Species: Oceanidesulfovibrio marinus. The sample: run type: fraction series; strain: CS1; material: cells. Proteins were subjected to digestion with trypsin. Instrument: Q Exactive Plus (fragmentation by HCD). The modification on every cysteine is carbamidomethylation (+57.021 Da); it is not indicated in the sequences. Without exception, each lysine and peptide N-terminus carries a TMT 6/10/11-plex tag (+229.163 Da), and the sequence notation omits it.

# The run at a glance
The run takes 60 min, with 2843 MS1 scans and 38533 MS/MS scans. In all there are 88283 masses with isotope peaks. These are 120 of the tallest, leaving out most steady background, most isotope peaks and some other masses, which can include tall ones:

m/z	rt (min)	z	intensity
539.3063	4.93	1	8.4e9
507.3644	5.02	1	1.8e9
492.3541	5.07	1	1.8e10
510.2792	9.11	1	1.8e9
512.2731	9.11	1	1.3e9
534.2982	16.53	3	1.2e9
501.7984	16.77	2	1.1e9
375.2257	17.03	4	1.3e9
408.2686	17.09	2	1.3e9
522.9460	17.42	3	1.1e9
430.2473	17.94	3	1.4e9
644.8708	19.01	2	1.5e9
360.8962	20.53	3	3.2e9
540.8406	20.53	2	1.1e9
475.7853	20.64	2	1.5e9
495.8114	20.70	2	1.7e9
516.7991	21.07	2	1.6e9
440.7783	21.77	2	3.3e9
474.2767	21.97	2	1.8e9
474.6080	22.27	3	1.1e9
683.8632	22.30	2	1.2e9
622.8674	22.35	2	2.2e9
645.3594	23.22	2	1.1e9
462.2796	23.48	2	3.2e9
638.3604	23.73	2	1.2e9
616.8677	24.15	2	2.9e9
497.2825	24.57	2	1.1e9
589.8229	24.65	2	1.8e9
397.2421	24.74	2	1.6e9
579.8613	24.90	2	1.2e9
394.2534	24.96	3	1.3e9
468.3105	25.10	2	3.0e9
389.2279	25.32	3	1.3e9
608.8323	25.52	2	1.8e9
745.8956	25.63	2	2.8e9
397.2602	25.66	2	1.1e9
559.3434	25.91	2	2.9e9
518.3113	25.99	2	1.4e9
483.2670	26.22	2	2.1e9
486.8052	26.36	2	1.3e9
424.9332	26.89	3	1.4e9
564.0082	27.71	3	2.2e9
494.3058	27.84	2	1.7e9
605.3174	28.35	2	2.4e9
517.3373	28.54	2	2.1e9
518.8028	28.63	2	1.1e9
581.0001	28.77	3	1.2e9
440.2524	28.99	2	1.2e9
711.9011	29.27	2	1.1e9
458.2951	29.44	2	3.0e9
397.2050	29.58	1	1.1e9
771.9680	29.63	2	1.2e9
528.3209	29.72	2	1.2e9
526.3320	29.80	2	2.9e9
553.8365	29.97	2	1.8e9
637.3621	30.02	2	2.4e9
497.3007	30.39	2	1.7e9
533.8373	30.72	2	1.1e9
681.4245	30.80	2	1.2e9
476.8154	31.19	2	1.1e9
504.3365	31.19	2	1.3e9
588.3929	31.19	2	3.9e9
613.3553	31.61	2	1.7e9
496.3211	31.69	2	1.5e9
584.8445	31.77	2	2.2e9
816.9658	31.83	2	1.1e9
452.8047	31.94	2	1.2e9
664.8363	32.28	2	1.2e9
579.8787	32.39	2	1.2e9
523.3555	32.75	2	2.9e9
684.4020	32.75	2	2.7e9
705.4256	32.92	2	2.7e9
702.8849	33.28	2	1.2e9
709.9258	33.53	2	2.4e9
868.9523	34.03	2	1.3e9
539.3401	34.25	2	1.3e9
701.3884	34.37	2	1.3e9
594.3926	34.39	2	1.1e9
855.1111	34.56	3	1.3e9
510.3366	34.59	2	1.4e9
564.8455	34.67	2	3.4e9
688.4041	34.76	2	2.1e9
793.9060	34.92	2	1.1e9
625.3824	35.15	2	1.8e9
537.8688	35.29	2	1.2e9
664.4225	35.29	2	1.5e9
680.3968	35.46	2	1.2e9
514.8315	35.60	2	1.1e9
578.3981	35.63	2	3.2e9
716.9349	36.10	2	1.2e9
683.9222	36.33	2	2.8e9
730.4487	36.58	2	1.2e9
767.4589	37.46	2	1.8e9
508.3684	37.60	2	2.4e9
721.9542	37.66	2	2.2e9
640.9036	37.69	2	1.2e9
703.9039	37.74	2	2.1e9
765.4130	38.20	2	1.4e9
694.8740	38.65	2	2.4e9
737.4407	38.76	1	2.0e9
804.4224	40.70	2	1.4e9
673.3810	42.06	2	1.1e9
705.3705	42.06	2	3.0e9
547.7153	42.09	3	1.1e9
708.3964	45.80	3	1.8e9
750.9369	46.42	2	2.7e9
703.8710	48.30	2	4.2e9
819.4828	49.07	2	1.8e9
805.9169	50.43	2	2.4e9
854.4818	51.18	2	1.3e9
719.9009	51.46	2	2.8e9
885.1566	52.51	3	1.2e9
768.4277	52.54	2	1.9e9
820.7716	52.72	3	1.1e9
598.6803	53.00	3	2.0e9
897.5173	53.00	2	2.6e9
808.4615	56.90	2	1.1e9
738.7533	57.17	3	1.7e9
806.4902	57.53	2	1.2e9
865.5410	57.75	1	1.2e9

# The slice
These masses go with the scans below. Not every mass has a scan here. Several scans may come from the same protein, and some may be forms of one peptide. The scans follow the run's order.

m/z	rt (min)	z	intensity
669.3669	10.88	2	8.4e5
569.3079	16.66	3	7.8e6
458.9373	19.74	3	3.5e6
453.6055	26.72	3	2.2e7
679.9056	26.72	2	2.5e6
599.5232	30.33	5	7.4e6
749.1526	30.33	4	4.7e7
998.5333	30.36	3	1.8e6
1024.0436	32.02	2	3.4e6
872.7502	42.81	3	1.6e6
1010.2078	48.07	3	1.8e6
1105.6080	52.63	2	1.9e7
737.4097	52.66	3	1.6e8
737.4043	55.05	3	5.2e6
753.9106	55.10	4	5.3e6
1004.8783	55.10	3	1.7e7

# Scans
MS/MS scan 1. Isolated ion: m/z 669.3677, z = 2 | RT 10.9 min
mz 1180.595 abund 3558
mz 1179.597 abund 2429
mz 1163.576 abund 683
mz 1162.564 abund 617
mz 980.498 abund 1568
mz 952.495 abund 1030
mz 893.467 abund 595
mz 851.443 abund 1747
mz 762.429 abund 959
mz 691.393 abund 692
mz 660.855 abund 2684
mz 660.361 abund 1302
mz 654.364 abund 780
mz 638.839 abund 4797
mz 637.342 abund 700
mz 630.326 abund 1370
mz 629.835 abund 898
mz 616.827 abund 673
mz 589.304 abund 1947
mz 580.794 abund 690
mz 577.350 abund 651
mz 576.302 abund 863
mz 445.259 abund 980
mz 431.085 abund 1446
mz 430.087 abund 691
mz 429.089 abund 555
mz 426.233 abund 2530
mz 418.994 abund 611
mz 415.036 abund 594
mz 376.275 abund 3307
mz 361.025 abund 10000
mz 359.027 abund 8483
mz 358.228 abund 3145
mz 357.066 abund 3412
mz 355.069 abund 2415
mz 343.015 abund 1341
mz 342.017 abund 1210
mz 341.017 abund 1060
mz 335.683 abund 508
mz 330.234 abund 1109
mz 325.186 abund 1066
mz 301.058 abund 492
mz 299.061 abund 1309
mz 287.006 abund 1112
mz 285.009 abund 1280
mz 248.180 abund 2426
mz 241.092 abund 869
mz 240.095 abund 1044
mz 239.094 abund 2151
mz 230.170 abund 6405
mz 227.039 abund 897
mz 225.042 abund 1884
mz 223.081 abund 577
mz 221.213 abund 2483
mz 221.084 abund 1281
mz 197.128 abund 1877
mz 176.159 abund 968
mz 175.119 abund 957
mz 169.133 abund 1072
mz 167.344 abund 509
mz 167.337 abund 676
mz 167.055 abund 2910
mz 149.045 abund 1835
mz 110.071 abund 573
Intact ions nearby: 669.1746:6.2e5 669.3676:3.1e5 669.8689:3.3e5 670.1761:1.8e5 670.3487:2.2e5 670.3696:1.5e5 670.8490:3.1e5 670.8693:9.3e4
What it could be:
1. QSMANSNK (prob. 85%)
Peak labels:
y1 +K 376.275
y3 +SN 577.350
y4 +N 691.393
y5 +A 762.429
y6 +M 893.467
y7 +S 980.498
b1 +Q 358.228
b2 +S 445.259
b3 +M 576.302
a1 330.234
precursor-H2O++ 660.361
precursor-NH3++ 660.855
intact tag 230.170

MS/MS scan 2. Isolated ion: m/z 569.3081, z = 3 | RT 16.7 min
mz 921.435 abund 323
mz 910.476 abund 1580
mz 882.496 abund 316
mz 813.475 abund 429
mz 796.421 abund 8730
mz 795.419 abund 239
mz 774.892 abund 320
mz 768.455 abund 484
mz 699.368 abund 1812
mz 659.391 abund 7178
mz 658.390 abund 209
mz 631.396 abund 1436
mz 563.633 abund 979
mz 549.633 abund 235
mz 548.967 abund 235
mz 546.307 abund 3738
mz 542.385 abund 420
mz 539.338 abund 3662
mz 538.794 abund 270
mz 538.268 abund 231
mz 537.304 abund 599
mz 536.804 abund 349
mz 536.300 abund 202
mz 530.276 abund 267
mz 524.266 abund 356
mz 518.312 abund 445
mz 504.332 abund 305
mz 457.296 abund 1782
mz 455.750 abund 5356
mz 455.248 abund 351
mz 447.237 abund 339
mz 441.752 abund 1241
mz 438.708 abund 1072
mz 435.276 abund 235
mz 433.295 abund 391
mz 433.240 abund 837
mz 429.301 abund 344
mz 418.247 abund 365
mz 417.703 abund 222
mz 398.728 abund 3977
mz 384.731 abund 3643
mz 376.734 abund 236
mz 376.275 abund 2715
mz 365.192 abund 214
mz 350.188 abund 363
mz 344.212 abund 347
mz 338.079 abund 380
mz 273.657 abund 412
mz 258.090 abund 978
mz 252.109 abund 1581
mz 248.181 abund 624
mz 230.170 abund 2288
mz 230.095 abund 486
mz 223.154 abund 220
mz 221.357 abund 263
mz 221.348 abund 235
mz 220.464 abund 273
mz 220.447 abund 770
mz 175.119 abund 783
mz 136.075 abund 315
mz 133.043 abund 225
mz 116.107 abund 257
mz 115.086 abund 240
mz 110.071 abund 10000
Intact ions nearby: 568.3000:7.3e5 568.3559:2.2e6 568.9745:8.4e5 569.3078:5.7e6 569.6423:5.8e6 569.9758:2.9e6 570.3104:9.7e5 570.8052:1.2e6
What it could be:
1. STQLHNPCYK (prob. 99%)
Peak labels:
y1 +K 376.275
y2 +Y 539.338
y3 +C 699.368
y3++ 350.188
y4 +P 796.421
y6++ +HN 524.266
b2 +ST 418.247
b3 +Q 546.307
b4 +L 659.391
b5++ +H 398.728
b6++ +N 455.750
b6-NH3++ 447.237
a3 518.312
a4 631.396
precursor-NH3+++ 563.633
int PC-CO 230.095
int HN 252.109
int PC 258.090
int LHN 365.192
imm H 110.071
imm C(cam) 133.043
imm Y 136.075
intact tag 230.170

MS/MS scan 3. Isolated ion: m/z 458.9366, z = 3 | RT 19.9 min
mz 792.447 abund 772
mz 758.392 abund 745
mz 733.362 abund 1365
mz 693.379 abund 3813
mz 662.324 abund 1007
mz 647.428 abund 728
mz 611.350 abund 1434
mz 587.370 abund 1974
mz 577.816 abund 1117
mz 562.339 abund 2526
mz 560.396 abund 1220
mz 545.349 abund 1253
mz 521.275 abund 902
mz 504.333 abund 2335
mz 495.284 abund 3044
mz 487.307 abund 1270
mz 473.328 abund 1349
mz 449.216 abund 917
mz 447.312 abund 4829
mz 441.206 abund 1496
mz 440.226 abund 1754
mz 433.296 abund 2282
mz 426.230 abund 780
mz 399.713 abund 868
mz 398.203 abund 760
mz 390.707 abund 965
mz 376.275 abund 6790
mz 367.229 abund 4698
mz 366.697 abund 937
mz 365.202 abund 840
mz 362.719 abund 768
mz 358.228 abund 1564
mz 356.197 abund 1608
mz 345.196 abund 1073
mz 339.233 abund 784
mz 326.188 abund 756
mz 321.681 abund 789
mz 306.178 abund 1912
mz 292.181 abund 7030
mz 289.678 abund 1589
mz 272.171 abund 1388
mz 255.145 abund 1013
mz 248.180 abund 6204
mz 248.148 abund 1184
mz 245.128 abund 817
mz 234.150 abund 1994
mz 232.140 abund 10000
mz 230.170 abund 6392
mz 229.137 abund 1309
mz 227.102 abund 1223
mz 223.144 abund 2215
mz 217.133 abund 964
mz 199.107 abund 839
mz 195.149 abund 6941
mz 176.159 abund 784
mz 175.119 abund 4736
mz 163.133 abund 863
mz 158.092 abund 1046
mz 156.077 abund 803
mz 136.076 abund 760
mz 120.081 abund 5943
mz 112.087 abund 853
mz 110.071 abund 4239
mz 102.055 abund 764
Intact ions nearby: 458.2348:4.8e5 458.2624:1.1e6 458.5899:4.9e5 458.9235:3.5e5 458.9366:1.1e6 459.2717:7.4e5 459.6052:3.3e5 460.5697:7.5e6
What it could be:
1. HPFIM(+15.99)QK (prob. 99%)
Peak labels:
y1 +K 376.275
y2 +Q 504.333
y3++ +M(+15.99) 326.188
b1 +H 367.229
b3 +PF 611.350
b3++ 306.178
b4++ +I 362.719
y2-NH3 487.307
y3-CH4SO 587.370
a1 339.233
imm H 110.071
imm F 120.081
intact tag 230.170

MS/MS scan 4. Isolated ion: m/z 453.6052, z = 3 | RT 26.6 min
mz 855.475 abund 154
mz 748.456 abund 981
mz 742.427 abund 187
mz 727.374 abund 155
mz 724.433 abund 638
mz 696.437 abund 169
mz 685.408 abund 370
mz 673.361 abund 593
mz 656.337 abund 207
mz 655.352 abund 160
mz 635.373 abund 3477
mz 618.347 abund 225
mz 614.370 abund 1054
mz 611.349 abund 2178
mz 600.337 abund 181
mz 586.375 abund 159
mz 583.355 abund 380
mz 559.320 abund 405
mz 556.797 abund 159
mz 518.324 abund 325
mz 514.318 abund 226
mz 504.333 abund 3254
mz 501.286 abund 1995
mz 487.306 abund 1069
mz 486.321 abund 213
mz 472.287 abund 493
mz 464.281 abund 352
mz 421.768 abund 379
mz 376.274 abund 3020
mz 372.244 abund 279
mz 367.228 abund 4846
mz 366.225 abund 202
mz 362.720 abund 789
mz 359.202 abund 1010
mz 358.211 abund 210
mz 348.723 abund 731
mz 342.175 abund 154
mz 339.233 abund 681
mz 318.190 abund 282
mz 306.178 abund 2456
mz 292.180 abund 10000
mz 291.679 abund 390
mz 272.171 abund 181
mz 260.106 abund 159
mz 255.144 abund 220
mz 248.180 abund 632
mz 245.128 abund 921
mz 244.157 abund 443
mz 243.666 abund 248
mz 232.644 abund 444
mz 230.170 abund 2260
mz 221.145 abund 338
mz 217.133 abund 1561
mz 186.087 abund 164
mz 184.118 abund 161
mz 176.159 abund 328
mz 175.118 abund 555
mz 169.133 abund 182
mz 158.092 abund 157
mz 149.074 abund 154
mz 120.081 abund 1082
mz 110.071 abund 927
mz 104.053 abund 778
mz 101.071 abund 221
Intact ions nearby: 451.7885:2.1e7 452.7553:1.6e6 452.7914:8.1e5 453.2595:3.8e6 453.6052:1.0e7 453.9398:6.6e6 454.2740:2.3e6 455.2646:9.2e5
Relative to scan 3, the neutral mass is about 15.99 Da lighter. Recurring here: that scan's b1, b3, b3++, b4++, y1 and y2. Shifted by that mass, divided by the ion's charge: that scan's y3++ to 318.190.
What it could be:
1. HPFIMQK (prob. 99%)
Peak labels:
y1 +K 376.274
y2 +Q 504.333
y3 +M 635.373
y3++ 318.190
y4 +I 748.456
b1 +H 367.228
b1++ 184.118
b2 +P 464.281
b2++ 232.644
b3 +F 611.349
b3++ 306.178
b4 +I 724.433
b4++ 362.720
b5 +M 855.475
y2-H2O 486.321
y2-NH3 487.306
y2-NH3++ 244.157
y3-NH3 618.347
a1 339.233
a3 583.355
a4 696.437
int PF-CO 217.133
int PF 245.128
int MQ 260.106
int PFI 358.211
imm Q 101.071
imm M 104.053
imm H 110.071
imm F 120.081
intact tag 230.170

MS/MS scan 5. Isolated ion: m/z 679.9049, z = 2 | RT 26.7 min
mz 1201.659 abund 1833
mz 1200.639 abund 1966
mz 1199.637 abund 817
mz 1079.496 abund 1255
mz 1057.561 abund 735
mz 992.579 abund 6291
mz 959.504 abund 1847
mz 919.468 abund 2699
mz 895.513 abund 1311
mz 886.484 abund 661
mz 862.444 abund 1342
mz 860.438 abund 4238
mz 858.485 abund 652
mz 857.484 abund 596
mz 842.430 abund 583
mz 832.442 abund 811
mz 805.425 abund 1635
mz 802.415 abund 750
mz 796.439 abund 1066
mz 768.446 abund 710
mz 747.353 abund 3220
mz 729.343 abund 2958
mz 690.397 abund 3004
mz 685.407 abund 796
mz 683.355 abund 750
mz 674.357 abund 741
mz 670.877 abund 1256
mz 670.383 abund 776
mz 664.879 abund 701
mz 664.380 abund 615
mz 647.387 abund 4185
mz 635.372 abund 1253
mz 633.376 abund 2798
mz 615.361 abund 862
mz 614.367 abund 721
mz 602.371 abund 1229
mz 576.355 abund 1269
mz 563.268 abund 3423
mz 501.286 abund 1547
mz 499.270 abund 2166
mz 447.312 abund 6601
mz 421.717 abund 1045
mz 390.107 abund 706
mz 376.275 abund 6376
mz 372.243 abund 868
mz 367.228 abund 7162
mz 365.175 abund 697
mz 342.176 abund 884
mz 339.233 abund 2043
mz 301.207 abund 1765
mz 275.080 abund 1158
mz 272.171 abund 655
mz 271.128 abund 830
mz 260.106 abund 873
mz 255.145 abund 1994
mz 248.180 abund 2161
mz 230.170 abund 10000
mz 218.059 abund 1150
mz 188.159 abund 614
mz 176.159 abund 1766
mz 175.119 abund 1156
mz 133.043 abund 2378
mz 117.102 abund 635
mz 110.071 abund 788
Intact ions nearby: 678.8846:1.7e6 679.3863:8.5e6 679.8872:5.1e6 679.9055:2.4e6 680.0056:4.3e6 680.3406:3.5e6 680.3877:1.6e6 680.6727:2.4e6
The same neutral mass as scan 4, at another charge and at about the same time. Recurring here: that scan's b1, y1 and y3.
What it could be:
1. HPFIMQK (prob. 95%)
Peak labels:
y1 +K 376.275
y3 +MQ 635.372
y6 +PFI 992.579
b1 +H 367.228
a1 339.233
imm H 110.071
intact tag 230.170

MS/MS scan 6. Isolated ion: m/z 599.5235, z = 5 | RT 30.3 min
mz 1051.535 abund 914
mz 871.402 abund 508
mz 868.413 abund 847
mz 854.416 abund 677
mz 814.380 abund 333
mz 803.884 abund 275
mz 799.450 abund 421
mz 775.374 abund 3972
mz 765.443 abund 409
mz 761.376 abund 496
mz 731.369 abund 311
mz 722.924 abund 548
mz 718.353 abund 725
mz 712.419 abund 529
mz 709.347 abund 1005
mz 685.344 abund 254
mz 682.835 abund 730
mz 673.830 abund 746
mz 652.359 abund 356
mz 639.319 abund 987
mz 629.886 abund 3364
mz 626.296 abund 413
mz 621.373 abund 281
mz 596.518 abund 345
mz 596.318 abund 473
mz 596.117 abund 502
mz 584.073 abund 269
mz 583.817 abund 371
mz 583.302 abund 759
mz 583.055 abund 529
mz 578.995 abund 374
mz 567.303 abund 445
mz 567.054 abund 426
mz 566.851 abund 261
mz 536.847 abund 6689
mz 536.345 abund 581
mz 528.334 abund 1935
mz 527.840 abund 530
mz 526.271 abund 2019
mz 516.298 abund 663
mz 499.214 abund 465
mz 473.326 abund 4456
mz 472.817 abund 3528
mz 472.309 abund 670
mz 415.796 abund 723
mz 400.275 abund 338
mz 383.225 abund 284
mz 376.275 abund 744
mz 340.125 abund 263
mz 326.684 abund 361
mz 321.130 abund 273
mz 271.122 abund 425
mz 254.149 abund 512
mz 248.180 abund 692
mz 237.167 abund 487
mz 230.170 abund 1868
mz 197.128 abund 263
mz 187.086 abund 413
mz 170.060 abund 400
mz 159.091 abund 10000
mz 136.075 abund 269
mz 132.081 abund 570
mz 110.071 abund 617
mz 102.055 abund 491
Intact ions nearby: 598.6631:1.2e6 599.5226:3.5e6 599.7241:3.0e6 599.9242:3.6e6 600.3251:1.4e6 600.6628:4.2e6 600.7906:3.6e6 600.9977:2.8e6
What it could be:
1. ANTPVSHDPESANWWQNKPK (prob. 99%)
Peak labels:
y1 +K 376.275
y2 +P 473.326
y2++ 237.167
y3++ +K 415.796
y4++ +N 472.817
y5++ +Q 536.847
y6++ +W 629.886
y7++ +W 722.924
b3 +ANT 516.298
b5 +PV 712.419
b6 +S 799.450
b8 +HD 1051.535
b8++ 526.271
b10++ +PE 639.319
b11++ +S 682.835
b12++ +A 718.353
b13++ +N 775.374
b14++ +W 868.413
y5-NH3++ 528.334
y6-NH3++ 621.373
b4-NH3 596.318
b11-H2O++ 673.830
b12-H2O++ 709.347
precursor-NH3^5 596.117
int PV 197.128
int SHD 340.125
int NK 472.309
int PESAN 499.214
imm E 102.055
imm H 110.071
imm W 159.091
intact tag 230.170

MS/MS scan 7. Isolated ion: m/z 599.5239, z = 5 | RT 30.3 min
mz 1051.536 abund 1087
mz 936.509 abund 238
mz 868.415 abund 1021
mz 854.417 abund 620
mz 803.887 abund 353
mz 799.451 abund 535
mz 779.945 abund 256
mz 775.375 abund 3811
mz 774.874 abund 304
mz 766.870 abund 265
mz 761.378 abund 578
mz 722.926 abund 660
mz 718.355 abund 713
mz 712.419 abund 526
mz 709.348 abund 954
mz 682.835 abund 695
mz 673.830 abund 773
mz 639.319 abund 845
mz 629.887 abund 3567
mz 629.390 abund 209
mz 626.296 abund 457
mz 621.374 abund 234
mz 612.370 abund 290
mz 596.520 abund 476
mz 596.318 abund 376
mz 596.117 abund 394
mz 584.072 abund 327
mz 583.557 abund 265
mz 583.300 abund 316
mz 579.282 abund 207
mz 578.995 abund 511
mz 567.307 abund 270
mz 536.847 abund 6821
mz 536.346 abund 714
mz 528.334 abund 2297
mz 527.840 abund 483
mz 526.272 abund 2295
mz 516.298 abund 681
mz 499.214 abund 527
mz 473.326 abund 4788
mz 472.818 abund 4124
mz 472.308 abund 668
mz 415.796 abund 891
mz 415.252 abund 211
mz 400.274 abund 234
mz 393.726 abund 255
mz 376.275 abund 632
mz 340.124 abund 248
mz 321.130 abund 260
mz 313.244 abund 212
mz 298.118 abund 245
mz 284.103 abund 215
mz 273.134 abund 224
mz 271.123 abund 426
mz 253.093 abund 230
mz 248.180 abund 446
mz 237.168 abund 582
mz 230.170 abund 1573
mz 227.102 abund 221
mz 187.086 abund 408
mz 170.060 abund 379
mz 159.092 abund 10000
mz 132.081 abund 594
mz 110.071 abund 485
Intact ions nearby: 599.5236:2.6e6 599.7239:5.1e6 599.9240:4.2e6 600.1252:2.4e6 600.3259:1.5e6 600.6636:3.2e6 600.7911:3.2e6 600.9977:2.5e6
Same precursor as scan 6 and at about the same time. The peaks in common include scan 6's y1, y2, y2++, y3++, y4++, y5++, y6++ and y7++.
What it could be:
1. ANTPVSHDPESANWWQNKPK (prob. 99%)
Peak labels:
y1 +K 376.275
y2 +P 473.326
y2++ 237.168
y3++ +K 415.796
y4++ +N 472.818
y5++ +Q 536.847
y6++ +W 629.887
y7++ +W 722.926
y8++ +N 779.945
b2 +AN 415.252
b3 +T 516.298
b5 +PV 712.419
b6 +S 799.451
b7 +H 936.509
b8 +D 1051.536
b8++ 526.272
b10++ +PE 639.319
b11++ +S 682.835
b12++ +A 718.355
b13++ +N 775.375
b14++ +W 868.415
y5-NH3++ 528.334
y6-NH3++ 621.374
b4-NH3 596.318
b11-H2O++ 673.830
b12-H2O++ 709.348
precursor-NH3^5 596.117
int PE 227.102
int HD 253.093
int SHD 340.124
int NK 472.308
int PESAN 499.214
imm H 110.071
imm W 159.092
intact tag 230.170

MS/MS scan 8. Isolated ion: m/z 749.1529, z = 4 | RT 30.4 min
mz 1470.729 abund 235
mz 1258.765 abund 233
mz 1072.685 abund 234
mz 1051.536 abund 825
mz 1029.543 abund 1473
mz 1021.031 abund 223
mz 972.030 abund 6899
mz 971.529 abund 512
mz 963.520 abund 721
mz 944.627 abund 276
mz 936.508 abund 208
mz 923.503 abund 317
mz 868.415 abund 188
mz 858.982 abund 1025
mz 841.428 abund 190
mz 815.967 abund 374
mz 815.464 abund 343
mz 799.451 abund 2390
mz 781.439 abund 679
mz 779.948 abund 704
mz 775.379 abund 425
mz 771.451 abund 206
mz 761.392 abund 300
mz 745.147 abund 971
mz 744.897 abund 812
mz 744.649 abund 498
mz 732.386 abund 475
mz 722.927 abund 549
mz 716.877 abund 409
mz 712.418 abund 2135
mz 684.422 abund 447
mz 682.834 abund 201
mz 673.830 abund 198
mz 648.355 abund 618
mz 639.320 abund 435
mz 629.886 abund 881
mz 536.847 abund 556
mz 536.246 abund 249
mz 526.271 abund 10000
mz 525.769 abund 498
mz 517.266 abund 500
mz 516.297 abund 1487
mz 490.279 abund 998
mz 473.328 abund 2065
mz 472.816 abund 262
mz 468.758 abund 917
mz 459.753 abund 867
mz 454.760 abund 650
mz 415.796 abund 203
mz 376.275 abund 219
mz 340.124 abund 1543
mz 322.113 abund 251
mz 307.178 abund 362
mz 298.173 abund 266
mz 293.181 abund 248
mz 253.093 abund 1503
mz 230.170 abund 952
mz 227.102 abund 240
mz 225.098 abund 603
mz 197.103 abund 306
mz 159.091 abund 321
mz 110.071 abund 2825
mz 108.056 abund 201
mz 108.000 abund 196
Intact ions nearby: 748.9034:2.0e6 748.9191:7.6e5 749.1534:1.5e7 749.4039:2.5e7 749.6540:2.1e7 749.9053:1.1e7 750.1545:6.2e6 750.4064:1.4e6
The same neutral mass as scan 7, in a different charge state and at about the same time. Recurring here: that scan's y1, y2, y3++, y4++, y5++, y6++, y7++ and y8++.
What it could be:
1. ANTPVSHDPESANWWQNKPK (prob. 99%)
Peak labels:
y1 +K 376.275
y2 +P 473.328
y3++ +K 415.796
y4 +N 944.627
y4++ 472.816
y5 +Q 1072.685
y5++ 536.847
y6 +W 1258.765
y6++ 629.886
y7++ +W 722.927
y8++ +N 779.948
y9++ +A 815.464
y10++ +S 858.982
y11++ +E 923.503
y12++ +P 972.030
y12+++ 648.355
y13++ +D 1029.543
y14+++ +H 732.386
y15+++ +S 761.392
b3 +ANT 516.297
b5 +PV 712.418
b6 +S 799.451
b7 +H 936.508
b7++ 468.758
b8 +D 1051.536
b8++ 526.271
b10++ +PE 639.320
b11++ +S 682.834
b13++ +AN 775.379
b14++ +W 868.415
y12-NH3++ 963.520
y13-NH3++ 1021.031
b6-H2O 781.439
b7-H2O++ 459.753
b8-H2O++ 517.266
b11-H2O++ 673.830
a5 684.422
a6 771.451
precursor-H2O++++ 744.649
precursor-NH3++++ 744.897
int SH-CO 197.103
int SH 225.098
int PE 227.102
int HD 253.093
int SHD-H2O 322.113
int SHD 340.124
int PVSHD 536.246
imm H 110.071
imm W 159.091
intact tag 230.170
precursor-NH3++++ 13C 745.147
y9++ 13C 815.967

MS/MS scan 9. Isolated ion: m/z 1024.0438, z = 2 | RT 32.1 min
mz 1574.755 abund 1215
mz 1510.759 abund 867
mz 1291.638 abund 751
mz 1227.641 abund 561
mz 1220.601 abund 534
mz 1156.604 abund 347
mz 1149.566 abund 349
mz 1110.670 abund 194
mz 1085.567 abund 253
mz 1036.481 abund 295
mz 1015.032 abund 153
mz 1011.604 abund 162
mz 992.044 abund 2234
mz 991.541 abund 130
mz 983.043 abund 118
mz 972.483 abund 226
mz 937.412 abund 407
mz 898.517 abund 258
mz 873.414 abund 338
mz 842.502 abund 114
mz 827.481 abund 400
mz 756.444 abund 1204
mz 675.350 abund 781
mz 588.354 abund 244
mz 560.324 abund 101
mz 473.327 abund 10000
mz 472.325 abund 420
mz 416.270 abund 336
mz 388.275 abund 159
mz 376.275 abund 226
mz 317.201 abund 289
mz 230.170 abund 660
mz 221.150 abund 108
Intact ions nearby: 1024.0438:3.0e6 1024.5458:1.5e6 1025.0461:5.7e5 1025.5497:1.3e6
What it could be:
1. SVGSDM(+15.99)DVLAAPADPK (prob. 99%)
Peak labels:
y1 +K 376.275
y2 +P 473.327
y3 +D 588.354
y5 +PA 756.444
y6 +A 827.481
y7 +A 898.517
y8 +L 1011.604
y9 +V 1110.670
b1 +S 317.201
b2 +V 416.270
b4 +GS 560.324
b5 +D 675.350
b7 +M(+15.99)D 937.412
b8 +V 1036.481
b9 +L 1149.566
b10 +A 1220.601
b11 +A 1291.638
b14 +PAD 1574.755
b7-CH4SO 873.414
b8-CH4SO 972.483
b9-CH4SO 1085.567
b10-CH4SO 1156.604
b11-CH4SO 1227.641
b14-CH4SO 1510.759
a2 388.275
precursor-CH4SO++ 992.044
precursor-H2O++ 1015.032
intact tag 230.170

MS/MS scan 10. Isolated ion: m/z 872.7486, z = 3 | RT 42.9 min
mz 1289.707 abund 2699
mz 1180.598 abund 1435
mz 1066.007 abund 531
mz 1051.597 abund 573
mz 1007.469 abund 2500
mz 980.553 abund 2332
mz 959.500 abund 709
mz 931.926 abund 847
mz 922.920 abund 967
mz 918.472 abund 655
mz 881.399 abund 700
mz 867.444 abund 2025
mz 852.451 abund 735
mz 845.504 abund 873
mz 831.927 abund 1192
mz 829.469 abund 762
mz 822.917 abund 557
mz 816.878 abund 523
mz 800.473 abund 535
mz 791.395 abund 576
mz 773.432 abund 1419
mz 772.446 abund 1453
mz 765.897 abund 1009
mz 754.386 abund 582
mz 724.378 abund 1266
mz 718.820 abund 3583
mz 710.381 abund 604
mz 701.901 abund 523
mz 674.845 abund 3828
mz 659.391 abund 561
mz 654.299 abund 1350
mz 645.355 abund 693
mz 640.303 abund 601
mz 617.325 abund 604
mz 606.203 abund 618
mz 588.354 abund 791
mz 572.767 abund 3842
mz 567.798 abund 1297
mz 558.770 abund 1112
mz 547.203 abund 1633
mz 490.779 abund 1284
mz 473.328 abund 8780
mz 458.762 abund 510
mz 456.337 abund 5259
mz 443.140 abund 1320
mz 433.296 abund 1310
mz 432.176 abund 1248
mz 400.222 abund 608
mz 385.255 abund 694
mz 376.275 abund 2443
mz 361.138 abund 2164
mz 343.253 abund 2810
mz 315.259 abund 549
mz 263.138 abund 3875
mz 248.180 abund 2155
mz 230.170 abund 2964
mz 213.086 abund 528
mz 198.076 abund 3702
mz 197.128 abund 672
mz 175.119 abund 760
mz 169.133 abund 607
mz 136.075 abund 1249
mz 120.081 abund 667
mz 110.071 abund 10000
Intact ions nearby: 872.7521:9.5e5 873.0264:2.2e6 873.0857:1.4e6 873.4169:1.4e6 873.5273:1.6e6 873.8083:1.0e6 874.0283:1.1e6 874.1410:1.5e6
What it could be:
1. MEGPFSEHYEPVETPVASHPF (prob. 85%)
Peak labels:
y2 +PF 263.138
y7 754.386
y11 1180.598
b5 791.395
b7 +SE 1007.469
b8++ +H 572.767
b9++ +Y 654.299
b10++ +E 718.820
b12++ +PV 816.878
b13++ +E 881.399
b14++ +T 931.926
b14-H2O++ 922.920
imm H 110.071
imm F 120.081
imm Y 136.075
intact tag 230.170

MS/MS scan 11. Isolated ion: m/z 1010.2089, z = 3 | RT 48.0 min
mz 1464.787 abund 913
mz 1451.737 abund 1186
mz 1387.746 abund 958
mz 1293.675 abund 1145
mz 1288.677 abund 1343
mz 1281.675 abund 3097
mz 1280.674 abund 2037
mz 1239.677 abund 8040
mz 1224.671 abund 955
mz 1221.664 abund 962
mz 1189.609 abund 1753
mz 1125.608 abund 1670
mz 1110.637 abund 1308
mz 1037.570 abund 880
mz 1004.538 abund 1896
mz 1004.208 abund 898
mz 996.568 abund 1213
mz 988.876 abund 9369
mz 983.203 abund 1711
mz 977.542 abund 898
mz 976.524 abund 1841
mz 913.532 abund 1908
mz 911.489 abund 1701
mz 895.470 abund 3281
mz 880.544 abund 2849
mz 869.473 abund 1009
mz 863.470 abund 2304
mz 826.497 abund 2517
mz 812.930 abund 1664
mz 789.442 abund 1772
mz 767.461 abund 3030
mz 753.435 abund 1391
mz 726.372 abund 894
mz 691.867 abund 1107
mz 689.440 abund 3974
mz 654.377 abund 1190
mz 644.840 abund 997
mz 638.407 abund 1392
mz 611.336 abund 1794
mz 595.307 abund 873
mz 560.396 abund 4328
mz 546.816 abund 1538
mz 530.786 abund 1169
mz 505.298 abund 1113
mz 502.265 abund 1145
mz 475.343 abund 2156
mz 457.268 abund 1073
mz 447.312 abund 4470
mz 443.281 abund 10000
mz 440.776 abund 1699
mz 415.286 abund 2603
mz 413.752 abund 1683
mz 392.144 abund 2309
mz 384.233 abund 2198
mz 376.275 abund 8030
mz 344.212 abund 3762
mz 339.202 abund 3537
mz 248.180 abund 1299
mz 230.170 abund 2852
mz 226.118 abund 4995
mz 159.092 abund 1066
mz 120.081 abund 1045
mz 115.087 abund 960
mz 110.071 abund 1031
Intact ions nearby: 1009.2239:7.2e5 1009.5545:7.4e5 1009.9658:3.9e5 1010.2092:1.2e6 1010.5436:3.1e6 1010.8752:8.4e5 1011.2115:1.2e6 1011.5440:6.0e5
What it could be:
1. NVPNLLETEPQLYVEM(+15.99)SHELAK (prob. 99%)
Peak labels:
y1 +K 376.275
y2 +A 447.312
y3 +L 560.396
y4 +E 689.440
y5 +H 826.497
y5++ 413.752
y6 +S 913.532
y6++ 457.268
y7++ +M(+15.99) 530.786
y8 +E 1189.609
y8++ 595.307
y9 +V 1288.677
y9++ 644.840
y10 +Y 1451.737
y10++ 726.372
y13++ +PQL 895.470
y20++ 1293.675
b1 +N 344.212
b2 +V 443.281
b4 +PN 654.377
b5 +L 767.461
b6 +L 880.544
b8 +ET 1110.637
b9 +E 1239.677
b11 +PQ 1464.787
y7-CH4SO 996.568
y8-CH4SO 1125.608
y9-CH4SO 1224.671
y10-CH4SO 1387.746
y13-CH4SO++ 863.470
b9-H2O 1221.664
a2 415.286
precursor-CH4SO+++ 988.876
precursor-H2O+++ 1004.208
precursor-NH3+++ 1004.538
int PQ 226.118
int PQL 339.202
int PQLY 502.265
imm H 110.071
intact tag 230.170

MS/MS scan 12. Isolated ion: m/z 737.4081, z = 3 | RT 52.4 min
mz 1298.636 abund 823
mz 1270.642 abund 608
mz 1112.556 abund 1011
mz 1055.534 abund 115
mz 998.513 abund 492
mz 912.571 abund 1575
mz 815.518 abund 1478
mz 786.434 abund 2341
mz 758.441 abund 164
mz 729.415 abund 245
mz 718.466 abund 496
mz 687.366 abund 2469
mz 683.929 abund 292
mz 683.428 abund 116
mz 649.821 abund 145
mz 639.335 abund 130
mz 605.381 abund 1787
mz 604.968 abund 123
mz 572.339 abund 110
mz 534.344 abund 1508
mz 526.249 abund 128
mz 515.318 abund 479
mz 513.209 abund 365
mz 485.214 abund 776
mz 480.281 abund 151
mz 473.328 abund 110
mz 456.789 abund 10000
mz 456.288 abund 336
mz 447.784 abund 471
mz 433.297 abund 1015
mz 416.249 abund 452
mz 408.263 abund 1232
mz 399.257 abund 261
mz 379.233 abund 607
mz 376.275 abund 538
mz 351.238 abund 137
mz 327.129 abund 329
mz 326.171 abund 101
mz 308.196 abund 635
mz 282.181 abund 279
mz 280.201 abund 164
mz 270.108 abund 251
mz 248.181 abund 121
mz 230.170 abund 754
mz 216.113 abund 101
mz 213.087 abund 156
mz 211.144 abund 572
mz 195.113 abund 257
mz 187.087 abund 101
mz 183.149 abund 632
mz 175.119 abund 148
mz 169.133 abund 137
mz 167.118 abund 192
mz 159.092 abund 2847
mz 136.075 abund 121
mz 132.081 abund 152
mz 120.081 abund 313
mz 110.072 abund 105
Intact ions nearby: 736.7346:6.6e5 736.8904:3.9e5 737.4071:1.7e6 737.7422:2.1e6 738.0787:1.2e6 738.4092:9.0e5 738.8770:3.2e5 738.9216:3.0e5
What it could be:
1. WVGDVPDGGWPPLATGK (prob. 99%)
Peak labels:
y1 +K 376.275
y2 +G 433.297
y3 +T 534.344
y4 +A 605.381
y5 +L 718.466
y6 +P 815.518
y6++ 408.263
y7 +P 912.571
y7++ 456.789
b1 +W 416.249
b2 +V 515.318
b3 +G 572.339
b4 +D 687.366
b5 +V 786.434
b7 +PD 998.513
b8 +G 1055.534
b9 +G 1112.556
b10 +W 1298.636
y6-H2O++ 399.257
y7-H2O++ 447.784
a5 758.441
a10 1270.642
int PP-CO 167.118
int PL-CO 183.149
int PP 195.113
int PL 211.144
int PD 213.087
int PDG 270.108
int PLA 282.181
int PPL 308.196
int PDGG 327.129
int PPLA 379.233
int PPLAT 480.281
int PDGGW 513.209
imm W 159.092
intact tag 230.170

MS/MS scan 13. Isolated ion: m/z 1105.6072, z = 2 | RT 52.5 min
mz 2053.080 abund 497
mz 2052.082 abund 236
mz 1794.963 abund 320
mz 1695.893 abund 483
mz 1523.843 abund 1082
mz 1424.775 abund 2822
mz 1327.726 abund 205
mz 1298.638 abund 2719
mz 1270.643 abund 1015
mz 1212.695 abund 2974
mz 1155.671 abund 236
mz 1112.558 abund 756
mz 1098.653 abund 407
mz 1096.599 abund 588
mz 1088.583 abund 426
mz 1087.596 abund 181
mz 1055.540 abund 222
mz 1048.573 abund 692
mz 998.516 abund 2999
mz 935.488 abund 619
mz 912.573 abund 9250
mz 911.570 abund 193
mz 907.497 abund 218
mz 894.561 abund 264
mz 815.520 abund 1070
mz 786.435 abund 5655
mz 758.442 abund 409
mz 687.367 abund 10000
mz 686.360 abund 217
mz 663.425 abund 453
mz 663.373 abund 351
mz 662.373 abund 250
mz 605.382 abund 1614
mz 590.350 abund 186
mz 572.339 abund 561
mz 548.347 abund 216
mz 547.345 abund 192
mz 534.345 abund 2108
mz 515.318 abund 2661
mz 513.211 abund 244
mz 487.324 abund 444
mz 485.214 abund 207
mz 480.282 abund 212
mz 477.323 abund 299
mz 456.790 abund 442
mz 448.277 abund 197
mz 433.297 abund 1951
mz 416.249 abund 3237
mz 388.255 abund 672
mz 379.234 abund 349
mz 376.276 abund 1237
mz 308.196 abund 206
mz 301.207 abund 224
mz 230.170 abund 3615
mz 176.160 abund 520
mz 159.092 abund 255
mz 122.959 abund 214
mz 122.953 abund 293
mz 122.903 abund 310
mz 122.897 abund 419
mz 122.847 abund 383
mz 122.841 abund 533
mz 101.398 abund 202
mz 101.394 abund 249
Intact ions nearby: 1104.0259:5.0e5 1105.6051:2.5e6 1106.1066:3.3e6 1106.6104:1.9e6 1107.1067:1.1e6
The same neutral mass as scan 12, in a different charge state and at about the same time. Recurring here: that scan's b9, b10, y1, y2, y3, y4, y6 and y7.
What it could be:
1. WVGDVPDGGWPPLATGK (prob. 99%)
Peak labels:
y1 +K 376.276
y2 +G 433.297
y3 +T 534.345
y4 +A 605.382
y6 +PL 815.520
y7 +P 912.573
y8 +W 1098.653
y9 +G 1155.671
y10 +G 1212.695
y11 +D 1327.726
y12 +P 1424.775
y13 +V 1523.843
y15 +GD 1695.893
y16 +V 1794.963
b1 +W 416.249
b2 +V 515.318
b3 +G 572.339
b4 +D 687.367
b5 +V 786.435
b7 +PD 998.516
b8 +G 1055.540
b9 +G 1112.558
b10 +W 1298.638
y7-H2O 894.561
a1 388.255
a2 487.324
a5 758.442
a10 1270.643
precursor-H2O++ 1096.599
int PPL 308.196
int PPLA 379.234
int PPLAT 480.282
int PDGGW 513.211
imm W 159.092
intact tag 230.170

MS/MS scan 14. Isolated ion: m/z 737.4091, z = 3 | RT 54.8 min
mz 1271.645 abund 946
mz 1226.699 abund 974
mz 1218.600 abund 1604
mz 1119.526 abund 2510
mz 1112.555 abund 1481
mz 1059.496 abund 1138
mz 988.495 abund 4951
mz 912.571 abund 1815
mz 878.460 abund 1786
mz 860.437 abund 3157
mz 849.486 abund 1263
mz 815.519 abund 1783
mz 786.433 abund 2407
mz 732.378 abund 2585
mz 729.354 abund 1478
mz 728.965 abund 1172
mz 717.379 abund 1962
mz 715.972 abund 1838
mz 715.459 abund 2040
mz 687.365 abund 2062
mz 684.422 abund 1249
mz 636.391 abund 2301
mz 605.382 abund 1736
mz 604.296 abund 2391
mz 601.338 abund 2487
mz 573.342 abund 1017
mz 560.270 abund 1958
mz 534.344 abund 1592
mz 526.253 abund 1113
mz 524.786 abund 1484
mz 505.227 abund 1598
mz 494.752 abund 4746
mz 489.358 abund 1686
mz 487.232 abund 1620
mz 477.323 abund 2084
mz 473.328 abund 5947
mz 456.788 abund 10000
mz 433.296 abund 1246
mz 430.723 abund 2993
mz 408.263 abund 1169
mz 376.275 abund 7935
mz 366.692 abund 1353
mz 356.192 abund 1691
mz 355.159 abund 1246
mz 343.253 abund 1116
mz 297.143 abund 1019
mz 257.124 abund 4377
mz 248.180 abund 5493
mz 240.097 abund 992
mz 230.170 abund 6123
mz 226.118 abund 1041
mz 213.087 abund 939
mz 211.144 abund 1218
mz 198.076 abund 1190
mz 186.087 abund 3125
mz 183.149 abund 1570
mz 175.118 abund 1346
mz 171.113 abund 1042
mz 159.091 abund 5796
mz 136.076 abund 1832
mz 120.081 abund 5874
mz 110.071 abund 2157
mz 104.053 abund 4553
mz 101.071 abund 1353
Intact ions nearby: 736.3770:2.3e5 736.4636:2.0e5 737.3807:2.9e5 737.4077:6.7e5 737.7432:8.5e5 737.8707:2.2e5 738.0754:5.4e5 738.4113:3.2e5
The same precursor as scan 12, but 2 min later. Shared peaks include scan 12's y1, y2, y3, y4, y6, y6++, y7 and y7++.
What it could be:
1. WVGDVPDGGWPPLATGK (prob. 99%)
Peak labels:
y1 +K 376.275
y2 +G 433.296
y3 +T 534.344
y4 +A 605.382
y6 +PL 815.519
y6++ 408.263
y7 +P 912.571
y7++ 456.788
b4 687.365
b5 +V 786.433
b9 1112.555
imm W 159.091
intact tag 230.170

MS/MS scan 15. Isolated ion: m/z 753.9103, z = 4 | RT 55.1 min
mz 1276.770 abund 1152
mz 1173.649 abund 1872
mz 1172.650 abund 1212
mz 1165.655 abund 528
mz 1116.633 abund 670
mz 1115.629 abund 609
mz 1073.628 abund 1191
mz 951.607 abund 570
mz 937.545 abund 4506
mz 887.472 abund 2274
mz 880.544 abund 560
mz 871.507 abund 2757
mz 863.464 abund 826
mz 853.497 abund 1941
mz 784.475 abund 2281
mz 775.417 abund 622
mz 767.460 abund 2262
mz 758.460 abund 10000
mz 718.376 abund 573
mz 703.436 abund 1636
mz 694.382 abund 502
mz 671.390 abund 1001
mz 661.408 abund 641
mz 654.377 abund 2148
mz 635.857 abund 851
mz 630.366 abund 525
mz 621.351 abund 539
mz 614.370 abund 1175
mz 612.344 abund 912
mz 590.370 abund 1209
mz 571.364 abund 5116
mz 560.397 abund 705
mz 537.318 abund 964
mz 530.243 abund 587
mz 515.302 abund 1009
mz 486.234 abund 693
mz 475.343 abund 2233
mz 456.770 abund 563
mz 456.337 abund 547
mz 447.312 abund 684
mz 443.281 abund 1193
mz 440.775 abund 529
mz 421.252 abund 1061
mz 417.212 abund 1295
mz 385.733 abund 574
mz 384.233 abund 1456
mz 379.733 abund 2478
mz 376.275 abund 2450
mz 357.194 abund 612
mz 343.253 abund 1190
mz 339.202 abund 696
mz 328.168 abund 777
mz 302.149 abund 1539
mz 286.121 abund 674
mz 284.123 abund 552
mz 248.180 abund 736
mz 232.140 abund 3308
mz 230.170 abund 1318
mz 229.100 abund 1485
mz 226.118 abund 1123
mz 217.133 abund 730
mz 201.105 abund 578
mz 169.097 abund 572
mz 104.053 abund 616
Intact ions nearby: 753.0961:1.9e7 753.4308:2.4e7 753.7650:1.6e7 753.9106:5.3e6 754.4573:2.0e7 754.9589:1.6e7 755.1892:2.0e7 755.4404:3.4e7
Against scan 11, the neutral mass is about 15.99 Da lighter. Shared peaks include that scan's b2, b4, b5, b6, y1, y2 and y3. Shifted by that mass, divided by the ion's charge: scan 11's y10++ to 718.376, y13++ to 887.472.
What it could be:
1. NVPNLLETEPQLYVEMSHELAK (prob. 90%)
Peak labels:
y1 +K 376.275
y2 +A 447.312
y3 +L 560.397
y10++ 718.376
y13++ +PQL 887.472
b2 +NV 443.281
b4 +PN 654.377
b5 +L 767.460
b6 +L 880.544
imm M 104.053
intact tag 230.170
Further peaks fit a co-eluting peptide: EGVVGLSPFGPMVPADVK/3 at m/z 753.09, with y2 475.343, b3 515.302, y3 590.370, b4 614.370, y4 661.408, b5 671.390, y5 758.460, b6 784.475, b7 871.507, b9 1115.629, b10 1172.650

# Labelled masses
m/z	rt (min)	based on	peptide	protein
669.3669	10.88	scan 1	QSMANSNK	fdnG
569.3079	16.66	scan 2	STQLHNPCYK	fdnG
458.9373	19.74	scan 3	HPFIM(+15.99)QK	fdnG
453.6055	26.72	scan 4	HPFIMQK	fdnG
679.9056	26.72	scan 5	HPFIMQK	fdnG
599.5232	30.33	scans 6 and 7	ANTPVSHDPESANWWQNKPK	fdnG
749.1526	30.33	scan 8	ANTPVSHDPESANWWQNKPK	fdnG
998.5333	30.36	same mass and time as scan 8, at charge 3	ANTPVSHDPESANWWQNKPK	fdnG
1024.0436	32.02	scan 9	SVGSDM(+15.99)DVLAAPADPK	fdnG
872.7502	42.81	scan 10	MEGPFSEHYEPVETPVASHPF	fdnG
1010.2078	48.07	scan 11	NVPNLLETEPQLYVEM(+15.99)SHELAK	fdnG
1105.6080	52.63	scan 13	WVGDVPDGGWPPLATGK	fdnG
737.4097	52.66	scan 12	WVGDVPDGGWPPLATGK	fdnG
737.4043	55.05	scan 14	WVGDVPDGGWPPLATGK	fdnG
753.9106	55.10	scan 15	NVPNLLETEPQLYVEMSHELAK	fdnG
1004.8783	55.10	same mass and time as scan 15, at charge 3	NVPNLLETEPQLYVEMSHELAK	fdnG

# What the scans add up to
- Scans 1, 2, 3, 4, 5, 6, 7, 8, 9, 10, 11, 12, 13, 14 and 15: 8 peptides of Formate dehydrogenase-N subunit alpha (fdnG, A0ABX6NIA5). These scans cover residues 476-495, 555-562, 793-809, 812-818, 830-876 and 898-919 of its 1012 residues.